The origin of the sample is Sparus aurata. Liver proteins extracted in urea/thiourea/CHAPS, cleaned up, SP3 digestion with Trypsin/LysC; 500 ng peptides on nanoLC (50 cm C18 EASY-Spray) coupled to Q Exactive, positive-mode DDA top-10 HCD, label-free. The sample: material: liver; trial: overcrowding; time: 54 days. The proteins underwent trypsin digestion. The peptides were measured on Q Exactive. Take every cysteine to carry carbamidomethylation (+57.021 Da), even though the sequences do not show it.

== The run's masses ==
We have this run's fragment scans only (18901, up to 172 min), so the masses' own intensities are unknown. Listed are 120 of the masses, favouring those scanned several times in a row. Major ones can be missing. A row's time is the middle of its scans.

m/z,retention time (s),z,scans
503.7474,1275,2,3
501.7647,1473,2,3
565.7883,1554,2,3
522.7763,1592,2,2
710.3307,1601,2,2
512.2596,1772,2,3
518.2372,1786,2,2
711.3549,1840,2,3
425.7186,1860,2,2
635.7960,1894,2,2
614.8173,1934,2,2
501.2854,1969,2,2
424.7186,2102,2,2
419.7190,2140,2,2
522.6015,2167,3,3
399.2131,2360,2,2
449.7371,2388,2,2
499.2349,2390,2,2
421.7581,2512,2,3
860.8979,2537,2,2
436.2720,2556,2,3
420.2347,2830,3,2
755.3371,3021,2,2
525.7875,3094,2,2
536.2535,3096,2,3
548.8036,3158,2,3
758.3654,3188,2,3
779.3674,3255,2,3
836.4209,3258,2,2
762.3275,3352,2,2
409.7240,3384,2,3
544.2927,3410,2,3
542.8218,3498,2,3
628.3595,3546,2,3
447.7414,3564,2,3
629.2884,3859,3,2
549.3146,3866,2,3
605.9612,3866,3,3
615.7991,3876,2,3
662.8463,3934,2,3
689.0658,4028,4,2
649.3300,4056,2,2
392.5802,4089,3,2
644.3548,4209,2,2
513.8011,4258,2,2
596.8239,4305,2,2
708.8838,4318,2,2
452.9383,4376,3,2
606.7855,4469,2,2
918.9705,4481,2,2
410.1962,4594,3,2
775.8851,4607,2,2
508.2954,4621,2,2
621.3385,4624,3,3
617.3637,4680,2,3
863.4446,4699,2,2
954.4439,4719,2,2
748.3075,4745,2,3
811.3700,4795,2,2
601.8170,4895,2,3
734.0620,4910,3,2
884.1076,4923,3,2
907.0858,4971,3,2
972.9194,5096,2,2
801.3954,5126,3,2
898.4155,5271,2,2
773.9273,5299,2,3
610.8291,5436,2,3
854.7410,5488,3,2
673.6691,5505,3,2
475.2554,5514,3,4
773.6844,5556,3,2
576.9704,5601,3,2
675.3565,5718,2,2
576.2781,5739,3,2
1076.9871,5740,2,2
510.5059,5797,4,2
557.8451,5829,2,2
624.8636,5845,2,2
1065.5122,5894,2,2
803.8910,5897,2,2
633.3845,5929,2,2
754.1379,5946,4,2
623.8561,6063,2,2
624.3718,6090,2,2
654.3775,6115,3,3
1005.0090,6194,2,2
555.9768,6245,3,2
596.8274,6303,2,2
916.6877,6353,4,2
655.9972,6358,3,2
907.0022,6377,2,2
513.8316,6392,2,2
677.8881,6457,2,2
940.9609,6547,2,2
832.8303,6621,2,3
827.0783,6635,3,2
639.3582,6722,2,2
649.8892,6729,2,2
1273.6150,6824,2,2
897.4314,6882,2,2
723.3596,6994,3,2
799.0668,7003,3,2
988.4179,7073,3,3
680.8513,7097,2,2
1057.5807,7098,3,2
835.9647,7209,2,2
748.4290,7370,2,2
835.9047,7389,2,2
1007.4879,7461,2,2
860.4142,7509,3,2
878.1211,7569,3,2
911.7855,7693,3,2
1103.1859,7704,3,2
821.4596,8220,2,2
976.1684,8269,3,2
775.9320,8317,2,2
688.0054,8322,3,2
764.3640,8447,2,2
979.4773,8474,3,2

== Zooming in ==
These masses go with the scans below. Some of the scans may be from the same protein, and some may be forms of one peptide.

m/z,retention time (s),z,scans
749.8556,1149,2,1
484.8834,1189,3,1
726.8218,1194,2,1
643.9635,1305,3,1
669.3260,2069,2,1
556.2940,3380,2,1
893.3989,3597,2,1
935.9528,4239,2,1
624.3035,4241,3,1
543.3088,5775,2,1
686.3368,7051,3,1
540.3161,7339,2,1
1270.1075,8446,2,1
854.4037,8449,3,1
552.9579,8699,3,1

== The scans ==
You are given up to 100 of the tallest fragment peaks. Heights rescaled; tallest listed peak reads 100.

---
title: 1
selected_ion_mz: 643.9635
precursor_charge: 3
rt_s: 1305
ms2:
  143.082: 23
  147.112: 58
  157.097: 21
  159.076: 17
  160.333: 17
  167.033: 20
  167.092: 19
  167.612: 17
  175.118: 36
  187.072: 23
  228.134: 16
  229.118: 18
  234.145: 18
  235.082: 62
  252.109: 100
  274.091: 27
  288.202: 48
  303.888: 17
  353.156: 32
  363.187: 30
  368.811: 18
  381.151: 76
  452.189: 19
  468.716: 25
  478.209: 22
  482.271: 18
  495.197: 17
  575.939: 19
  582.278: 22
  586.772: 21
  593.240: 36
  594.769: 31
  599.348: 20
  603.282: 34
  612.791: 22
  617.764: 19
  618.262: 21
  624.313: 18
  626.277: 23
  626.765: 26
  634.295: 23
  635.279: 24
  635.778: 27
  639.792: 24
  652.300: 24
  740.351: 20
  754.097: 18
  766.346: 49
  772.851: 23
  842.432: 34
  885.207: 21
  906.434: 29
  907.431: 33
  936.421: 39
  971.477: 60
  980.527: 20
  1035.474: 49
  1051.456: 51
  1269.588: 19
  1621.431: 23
Proposed peptides:
  AN(+0.98)GHASINIDTNKDDTDK (prob. 0.95)
Interpreted peaks: y1 147.112; y3 363.187; y4 478.209; y5 593.240; y8 936.421; y8^2 468.716; y9 1051.456; y11^2 639.792; b2 187.072; b4 381.151; b5 452.189; b7 652.300; b8 766.346; b7-H2O 634.295; b7-NH3 635.279; a2 159.076; a4 353.156

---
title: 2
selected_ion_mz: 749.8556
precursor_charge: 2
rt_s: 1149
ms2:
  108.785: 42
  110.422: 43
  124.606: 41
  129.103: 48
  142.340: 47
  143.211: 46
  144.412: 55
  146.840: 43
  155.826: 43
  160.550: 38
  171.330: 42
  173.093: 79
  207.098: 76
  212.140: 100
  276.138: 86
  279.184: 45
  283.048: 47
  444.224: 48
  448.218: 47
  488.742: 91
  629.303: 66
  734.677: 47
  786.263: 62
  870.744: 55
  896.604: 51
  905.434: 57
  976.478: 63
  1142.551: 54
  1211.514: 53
Proposed peptides: no reliable match

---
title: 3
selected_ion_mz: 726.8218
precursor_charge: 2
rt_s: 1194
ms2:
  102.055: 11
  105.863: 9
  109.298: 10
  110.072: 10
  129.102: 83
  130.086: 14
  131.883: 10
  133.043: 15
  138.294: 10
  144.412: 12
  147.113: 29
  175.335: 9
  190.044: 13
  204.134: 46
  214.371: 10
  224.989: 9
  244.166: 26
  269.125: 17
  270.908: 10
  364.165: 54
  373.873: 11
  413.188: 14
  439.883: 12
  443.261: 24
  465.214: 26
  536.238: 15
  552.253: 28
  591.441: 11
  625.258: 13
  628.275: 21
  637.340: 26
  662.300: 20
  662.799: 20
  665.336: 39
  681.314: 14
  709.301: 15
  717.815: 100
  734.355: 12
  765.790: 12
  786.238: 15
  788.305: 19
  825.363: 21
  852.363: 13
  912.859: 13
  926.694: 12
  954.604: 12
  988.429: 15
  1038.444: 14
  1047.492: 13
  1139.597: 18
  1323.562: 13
Proposed peptides:
  EREHLCYTCGK (prob. 0.99)
Interpreted peaks: y1 147.113; y2 204.134; y3 364.165; y4 465.214; y5 628.275; y6 788.305; y8 1038.444; y10^2 662.300; b4 552.253; b5 665.336; b6 825.363; b6^2 413.188; b7 988.429; b9^2 625.258; y1-H2O 129.102; y1-NH3 130.086; b2-NH3 269.125; b8-H2O^2 536.238; a1 102.055; a5 637.340; p-H2O^2 717.815; immonium H 110.072; immonium C(cam) 133.043; y10^2+i 662.799

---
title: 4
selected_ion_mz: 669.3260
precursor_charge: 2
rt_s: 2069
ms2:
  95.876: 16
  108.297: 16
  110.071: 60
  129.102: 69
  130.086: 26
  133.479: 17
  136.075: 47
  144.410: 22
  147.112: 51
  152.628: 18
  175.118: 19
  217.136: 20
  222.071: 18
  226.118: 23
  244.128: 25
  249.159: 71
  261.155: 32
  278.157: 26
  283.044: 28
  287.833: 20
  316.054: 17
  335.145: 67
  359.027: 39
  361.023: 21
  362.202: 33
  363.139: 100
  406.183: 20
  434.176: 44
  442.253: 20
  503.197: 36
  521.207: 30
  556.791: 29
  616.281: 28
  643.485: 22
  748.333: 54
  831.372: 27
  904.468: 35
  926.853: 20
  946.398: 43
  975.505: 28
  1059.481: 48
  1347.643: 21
Proposed peptides:
  AN(-17.03)GHASINIDTNK (prob. 0.70)
  none of these (prob. 0.30)
Interpreted peaks: y1 147.112; y2 261.155; y3 362.202; y8 904.468; y9 975.505; y10^2 556.791; b4 363.139; b5 434.176; b6 521.207; b8 748.333; y1-H2O 129.102; y1-NH3 130.086; y2-NH3 244.128; b6-H2O 503.197; b7-H2O 616.281; b11-H2O 1059.481; a4 335.145; a5 406.183; immonium H 110.071

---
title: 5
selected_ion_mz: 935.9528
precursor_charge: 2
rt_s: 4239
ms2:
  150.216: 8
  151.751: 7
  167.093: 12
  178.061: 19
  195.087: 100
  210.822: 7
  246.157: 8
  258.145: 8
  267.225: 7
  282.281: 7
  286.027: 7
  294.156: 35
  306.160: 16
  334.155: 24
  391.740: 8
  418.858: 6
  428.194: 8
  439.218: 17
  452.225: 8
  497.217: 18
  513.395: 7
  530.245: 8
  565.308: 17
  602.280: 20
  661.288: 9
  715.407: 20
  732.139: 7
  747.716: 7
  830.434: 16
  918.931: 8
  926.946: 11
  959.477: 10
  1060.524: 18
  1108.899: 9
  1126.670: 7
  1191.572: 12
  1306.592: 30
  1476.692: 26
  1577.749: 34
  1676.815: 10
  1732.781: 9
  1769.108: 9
Proposed peptides:
  GHVTGIDMTEDQLEVAR (prob. 0.99)
Interpreted peaks: y2 246.157; y6 715.407; y7 830.434; y8 959.477; y9 1060.524; y10 1191.572; y11 1306.592; y13 1476.692; y14 1577.749; y15 1676.815; b2 195.087; b3 294.156; b5 452.225; b6 565.308; a2 167.093; p-H2O^2 926.946; VTG internal 258.145

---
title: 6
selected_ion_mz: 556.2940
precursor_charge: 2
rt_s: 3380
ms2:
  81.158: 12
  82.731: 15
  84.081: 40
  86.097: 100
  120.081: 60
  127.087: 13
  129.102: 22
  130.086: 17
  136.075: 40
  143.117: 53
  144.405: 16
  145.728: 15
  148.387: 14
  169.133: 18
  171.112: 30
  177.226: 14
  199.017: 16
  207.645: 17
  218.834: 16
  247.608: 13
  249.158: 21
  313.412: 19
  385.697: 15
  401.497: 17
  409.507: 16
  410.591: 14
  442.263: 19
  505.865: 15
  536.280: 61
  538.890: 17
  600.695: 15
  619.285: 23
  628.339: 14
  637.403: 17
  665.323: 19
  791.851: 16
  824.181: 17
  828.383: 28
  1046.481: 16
Proposed peptides:
  AVLYEPTYR (prob. 0.98)
Interpreted peaks: y4 536.280; y5 665.323; y6 828.383; b2 171.112; a2 143.117; immonium L/I 86.097; immonium Y 136.075

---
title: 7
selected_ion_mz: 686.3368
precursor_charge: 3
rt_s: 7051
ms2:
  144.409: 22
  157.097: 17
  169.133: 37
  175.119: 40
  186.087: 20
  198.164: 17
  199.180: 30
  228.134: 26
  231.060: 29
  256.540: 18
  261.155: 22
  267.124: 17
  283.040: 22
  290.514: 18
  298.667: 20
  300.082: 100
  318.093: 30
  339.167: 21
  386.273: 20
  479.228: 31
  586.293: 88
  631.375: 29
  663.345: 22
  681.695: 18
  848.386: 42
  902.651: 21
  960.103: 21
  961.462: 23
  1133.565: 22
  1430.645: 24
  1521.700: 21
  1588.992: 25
Proposed peptides:
  DDSVPVGQNLAIFDGPEQR (prob. 0.90)
Interpreted peaks: y1 175.119; y5 586.293; y7 848.386; y8 961.462; b2 231.060; b3 318.093; b3-H2O 300.082

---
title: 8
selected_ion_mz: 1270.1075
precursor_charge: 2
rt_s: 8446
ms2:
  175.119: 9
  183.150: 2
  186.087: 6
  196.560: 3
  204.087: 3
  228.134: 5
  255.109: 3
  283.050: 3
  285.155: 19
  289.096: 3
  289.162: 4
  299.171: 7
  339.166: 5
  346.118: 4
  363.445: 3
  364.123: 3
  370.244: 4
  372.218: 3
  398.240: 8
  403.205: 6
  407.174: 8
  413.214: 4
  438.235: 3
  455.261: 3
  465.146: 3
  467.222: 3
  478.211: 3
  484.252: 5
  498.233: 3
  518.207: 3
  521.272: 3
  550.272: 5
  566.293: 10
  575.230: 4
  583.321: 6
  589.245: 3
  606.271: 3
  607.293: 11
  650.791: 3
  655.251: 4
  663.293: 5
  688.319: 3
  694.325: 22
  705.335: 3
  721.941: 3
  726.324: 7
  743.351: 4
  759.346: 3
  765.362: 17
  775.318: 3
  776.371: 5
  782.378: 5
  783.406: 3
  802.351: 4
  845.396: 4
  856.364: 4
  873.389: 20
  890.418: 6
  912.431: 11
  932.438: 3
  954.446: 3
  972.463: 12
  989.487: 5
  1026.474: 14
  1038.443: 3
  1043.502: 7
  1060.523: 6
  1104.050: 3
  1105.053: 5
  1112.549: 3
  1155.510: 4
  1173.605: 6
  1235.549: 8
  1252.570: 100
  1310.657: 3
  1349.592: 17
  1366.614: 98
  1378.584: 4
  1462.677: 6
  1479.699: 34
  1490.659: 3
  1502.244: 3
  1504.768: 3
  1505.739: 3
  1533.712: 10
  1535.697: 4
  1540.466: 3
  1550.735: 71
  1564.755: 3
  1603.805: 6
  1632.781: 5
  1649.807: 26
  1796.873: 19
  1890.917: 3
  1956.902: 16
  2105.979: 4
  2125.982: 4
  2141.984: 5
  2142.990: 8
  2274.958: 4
Proposed peptides:
  VANLGQCFVAINPENFASGFNNR (prob. 0.99)
Interpreted peaks: y1 175.119; y2 289.162; y3 403.205; y4 550.272; y5 607.293; y6 694.325; y7 765.362; y8 912.431; y9 1026.474; y10 1155.510; y11 1252.570; y12 1366.614; y13 1479.699; y14 1550.735; y15 1649.807; y16 1796.873; y17 1956.902; y19 2141.984; b3 285.155; b4 398.240; b5 455.261; b6 583.321; b7 743.351; b8 890.418; b9 989.487; b10 1060.523; b11 1173.605; y11-NH3 1235.549; y12-NH3 1349.592; y13-NH3 1462.677; y14-NH3 1533.712; y15-NH3 1632.781; b5-NH3 438.235; b6-NH3 566.293; b7-NH3 726.324; b8-NH3 873.389; b9-NH3 972.463; b10-NH3 1043.502; a4 370.244; AN internal 186.087; NL internal 228.134; QC internal 289.096; ANL internal 299.171; GQC internal 346.118; CFV internal 407.174; NLGQ internal 413.214; CFVA internal 478.211; y19+i 2142.990

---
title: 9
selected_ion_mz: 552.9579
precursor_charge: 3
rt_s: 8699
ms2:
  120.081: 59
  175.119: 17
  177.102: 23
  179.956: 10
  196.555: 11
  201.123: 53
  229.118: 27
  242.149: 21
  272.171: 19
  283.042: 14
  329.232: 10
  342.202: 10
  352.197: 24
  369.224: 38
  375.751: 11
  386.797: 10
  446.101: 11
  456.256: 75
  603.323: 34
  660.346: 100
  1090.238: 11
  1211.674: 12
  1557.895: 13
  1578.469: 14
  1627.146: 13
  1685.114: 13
Proposed peptides:
  DLLQLADEVGFSPPR (prob. 0.99)
Interpreted peaks: y1 175.119; y2 272.171; y3 369.224; y4 456.256; y5 603.323; y6 660.346; b2 229.118; b3 342.202; y3-NH3 352.197; a2 201.123; LQ internal 242.149; immonium F 120.081

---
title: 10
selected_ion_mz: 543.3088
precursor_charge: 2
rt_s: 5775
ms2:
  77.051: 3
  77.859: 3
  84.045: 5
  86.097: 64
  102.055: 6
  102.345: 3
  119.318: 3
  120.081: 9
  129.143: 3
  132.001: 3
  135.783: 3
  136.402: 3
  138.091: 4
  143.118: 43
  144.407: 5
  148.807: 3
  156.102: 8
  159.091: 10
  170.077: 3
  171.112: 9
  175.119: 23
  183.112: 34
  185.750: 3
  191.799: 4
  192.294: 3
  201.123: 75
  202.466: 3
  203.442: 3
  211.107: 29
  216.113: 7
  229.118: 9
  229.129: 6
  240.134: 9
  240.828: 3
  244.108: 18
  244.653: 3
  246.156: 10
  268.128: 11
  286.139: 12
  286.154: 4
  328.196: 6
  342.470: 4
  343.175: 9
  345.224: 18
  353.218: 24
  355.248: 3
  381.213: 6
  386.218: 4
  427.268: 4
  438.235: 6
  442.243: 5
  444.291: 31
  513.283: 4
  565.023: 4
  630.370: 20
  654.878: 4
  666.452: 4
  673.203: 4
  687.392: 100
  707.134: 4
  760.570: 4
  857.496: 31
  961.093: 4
Proposed peptides:
  EVGIGWVVAR (prob. 0.99)
Interpreted peaks: y1 175.119; y2 246.156; y3 345.224; y4 444.291; y5 630.370; y6 687.392; y8 857.496; b2 229.118; b3 286.139; y2-NH3 229.129; y3-NH3 328.196; y4-NH3 427.268; b2-H2O 211.107; b3-H2O 268.128; b4-H2O 381.213; b5-H2O 438.235; a1 102.055; a2 201.123; GI-CO internal 143.118; GI internal 171.112; GW-CO internal 216.113; GW internal 244.108; WV internal 286.154; GWV internal 343.175; GWVV internal 442.243; immonium E-H2O 84.045; immonium L/I 86.097; immonium W 159.091

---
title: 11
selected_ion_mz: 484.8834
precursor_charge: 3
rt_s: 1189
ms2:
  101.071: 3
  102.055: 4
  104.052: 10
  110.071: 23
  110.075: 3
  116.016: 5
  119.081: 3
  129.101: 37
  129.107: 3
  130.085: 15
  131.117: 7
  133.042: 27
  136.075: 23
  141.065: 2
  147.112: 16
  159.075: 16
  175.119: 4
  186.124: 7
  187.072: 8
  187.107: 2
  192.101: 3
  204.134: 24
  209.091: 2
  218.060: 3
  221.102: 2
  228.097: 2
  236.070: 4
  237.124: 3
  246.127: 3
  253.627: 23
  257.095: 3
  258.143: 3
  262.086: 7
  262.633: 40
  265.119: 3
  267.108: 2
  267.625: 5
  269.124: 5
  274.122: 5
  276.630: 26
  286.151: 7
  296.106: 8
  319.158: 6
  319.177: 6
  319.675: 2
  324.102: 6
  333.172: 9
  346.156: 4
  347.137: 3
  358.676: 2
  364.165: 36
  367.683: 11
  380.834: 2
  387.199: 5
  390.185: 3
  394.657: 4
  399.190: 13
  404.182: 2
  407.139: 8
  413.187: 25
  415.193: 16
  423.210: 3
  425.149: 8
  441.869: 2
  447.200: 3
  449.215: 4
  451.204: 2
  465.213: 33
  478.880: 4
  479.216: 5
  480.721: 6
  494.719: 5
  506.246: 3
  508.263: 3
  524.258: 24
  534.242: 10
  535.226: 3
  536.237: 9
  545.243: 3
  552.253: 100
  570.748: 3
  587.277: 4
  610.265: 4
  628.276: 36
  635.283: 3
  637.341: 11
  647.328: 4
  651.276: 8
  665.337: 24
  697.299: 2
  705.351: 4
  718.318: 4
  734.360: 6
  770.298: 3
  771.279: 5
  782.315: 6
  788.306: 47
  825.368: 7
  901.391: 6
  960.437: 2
The same neutral mass as scan 3, in a different charge state and at about the same time. The peaks in common include that scan's b6, b6^2, y1, y2, y3, y4, y5 and y6.
Proposed peptides:
  EREHLCYTCGK (prob. 0.99)
Interpreted peaks: y1 147.112; y2 204.134; y3 364.165; y4 465.213; y5 628.276; y6 788.306; y6^2 394.657; y7 901.391; y7^2 451.204; y10^3 441.869; b2 286.151; b3 415.193; b4 552.253; b4^2 276.630; b5 665.337; b5^2 333.172; b6 825.368; b6^2 413.187; b7^2 494.719; b8^2 545.243; y1-H2O 129.101; y1-NH3 130.085; y2-H2O 186.124; y2-NH3 187.107; y3-H2O 346.156; y3-NH3 347.137; y4-H2O 447.200; y5-H2O 610.265; y6-H2O 770.298; y6-NH3 771.279; b2-NH3 269.124; b4-H2O 534.242; b4-NH3 535.226; b4-H2O^2 267.625; b5-H2O 647.328; b6-H2O^2 404.182; b8-H2O^2 536.237; a1 102.055; a3 387.199; a4 524.258; a5 637.341; p-H2O^3 478.880; CG internal 218.060; YT-CO internal 237.124; LC-CO internal 246.127; TC internal 262.086; YT internal 265.119; EH internal 267.108; LC internal 274.122; CY-CO internal 296.106; CY internal 324.102; CYT-H2O internal 407.139; REH internal 423.210; CYT internal 425.149; immonium H 110.071; immonium C(cam) 133.042; immonium Y 136.075; p-H2O^3+i 479.216

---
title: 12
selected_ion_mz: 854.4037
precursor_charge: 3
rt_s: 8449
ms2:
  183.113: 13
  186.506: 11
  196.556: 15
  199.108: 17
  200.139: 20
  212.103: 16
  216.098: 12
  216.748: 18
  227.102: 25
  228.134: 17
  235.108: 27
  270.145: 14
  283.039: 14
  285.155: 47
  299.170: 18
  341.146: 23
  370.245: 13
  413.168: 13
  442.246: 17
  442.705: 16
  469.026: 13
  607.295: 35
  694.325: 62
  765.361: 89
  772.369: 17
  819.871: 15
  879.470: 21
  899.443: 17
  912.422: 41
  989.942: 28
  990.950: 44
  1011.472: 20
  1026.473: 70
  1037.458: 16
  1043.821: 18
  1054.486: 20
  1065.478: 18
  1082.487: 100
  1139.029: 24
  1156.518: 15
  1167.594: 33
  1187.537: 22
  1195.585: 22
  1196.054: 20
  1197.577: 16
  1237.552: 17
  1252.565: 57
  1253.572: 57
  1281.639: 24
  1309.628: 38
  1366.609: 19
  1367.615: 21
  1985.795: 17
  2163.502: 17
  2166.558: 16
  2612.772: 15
Proposed peptides: unknown

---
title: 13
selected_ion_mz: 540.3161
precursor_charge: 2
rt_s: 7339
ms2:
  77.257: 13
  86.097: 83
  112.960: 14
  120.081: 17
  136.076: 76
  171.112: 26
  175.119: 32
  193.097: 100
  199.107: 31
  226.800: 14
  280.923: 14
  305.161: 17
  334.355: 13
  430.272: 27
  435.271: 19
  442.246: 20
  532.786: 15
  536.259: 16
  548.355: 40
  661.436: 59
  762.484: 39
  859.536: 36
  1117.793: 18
Proposed peptides:
  GYPTLLIFR (prob. 0.99)
Interpreted peaks: y1 175.119; y3 435.271; y4 548.355; y5 661.436; y6 762.484; y7 859.536; y7^2 430.272; y2-NH3 305.161; a2 193.097; PT-CO internal 171.112; PT internal 199.107; immonium L/I 86.097; immonium F 120.081; immonium Y 136.076

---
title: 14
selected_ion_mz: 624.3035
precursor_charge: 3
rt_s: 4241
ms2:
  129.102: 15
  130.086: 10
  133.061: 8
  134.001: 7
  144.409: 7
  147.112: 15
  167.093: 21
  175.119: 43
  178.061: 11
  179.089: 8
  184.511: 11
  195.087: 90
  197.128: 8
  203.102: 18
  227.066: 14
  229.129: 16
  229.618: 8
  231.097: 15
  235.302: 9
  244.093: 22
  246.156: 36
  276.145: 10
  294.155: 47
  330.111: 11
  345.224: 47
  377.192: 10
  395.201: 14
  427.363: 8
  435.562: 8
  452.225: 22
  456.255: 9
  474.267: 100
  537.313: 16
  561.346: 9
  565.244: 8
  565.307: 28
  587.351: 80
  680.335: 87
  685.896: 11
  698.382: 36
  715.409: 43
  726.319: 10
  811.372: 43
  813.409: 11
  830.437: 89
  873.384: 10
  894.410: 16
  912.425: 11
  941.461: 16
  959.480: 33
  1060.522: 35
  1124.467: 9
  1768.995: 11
Same neutral mass as scan 5, at another charge and at about the same time. Shared peaks include scan 5's b3, b5, b6, y2, y6, y7, y8 and y9.
Proposed peptides:
  GHVTGIDMTEDQLEVAR (prob. 0.99)
Interpreted peaks: y1 175.119; y2 246.156; y3 345.224; y4 474.267; y5 587.351; y6 715.409; y7 830.437; y8 959.480; y9 1060.522; b2 195.087; b3 294.155; b4 395.201; b5 452.225; b6 565.307; b7 680.335; b8 811.372; b9 912.425; y2-NH3 229.129; y4-H2O 456.255; y6-NH3 698.382; y7-NH3 813.409; y8-H2O 941.461; b3-H2O 276.145; b4-H2O 377.192; b9-H2O 894.410; a2 167.093; a6 537.313; TE-CO internal 203.102; TE internal 231.097; DQ internal 244.093

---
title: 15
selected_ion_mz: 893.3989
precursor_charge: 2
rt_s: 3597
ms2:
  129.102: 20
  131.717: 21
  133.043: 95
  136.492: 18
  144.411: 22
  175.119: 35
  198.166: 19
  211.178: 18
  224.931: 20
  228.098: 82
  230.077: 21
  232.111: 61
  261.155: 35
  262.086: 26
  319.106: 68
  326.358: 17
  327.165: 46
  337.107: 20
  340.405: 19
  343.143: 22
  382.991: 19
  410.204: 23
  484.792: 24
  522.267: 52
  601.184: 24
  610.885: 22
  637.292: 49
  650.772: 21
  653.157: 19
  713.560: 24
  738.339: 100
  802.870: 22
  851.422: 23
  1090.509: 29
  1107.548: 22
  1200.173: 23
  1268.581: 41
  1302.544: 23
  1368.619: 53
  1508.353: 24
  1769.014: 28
Proposed peptides:
  SACVTCQQITDNFNK (prob. 0.99)
Interpreted peaks: y2 261.155; y4 522.267; y5 637.292; y6 738.339; y7 851.422; y9 1107.548; y11 1368.619; b3 319.106; y1-H2O 129.102; y9-NH3 1090.509; immonium C(cam) 133.043

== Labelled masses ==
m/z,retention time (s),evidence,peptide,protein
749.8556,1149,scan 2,unknown,-
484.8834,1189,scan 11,EREHLCYTCGK,ZCCHC13
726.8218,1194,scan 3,EREHLCYTCGK,ZCCHC13
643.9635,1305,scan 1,AN(+0.98)GHASINIDTNKDDTDK,Solute carrier organic anion transporter family member (A0A671Y4N4)
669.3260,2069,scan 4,AN(-17.03)GHASINIDTNK (uncertain),"Solute carrier organic anion transporter family member (A0A671Y4N4), if the peptide is right"
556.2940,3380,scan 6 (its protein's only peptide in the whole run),AVLYEPTYR,UDP-glucuronosyltransferase (A0A671X6T4) (rests on one peptide)
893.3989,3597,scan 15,SACVTCQQITDNFNK,CRELD2
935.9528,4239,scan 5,GHVTGIDMTEDQLEVAR,AS3MT
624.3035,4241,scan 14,GHVTGIDMTEDQLEVAR,AS3MT
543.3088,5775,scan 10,EVGIGWVVAR,Uncharacterized oxidoreductase YjmC-like (A0A671UD72)
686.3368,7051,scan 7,DDSVPVGQNLAIFDGPEQR,ETFDH
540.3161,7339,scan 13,GYPTLLIFR,TXNDC5
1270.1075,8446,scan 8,VANLGQCFVAINPENFASGFNNR,Uncharacterized oxidoreductase YjmC-like (A0A671UD72)
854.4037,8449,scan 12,unknown,-
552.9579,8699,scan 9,DLLQLADEVGFSPPR,AS3MT

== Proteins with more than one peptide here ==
- Scans 5, 9 and 14: 2 peptides of Arsenite methyltransferase (AS3MT, A0A671TYC6). These scans cover residues 104-120 and 223-237 of its 376 residues.
- Scans 8 and 10: 2 peptides of Uncharacterized oxidoreductase YjmC-like (LOC115587339, A0A671UD72). These scans cover residues 106-115 and 269-291 of its 362 residues.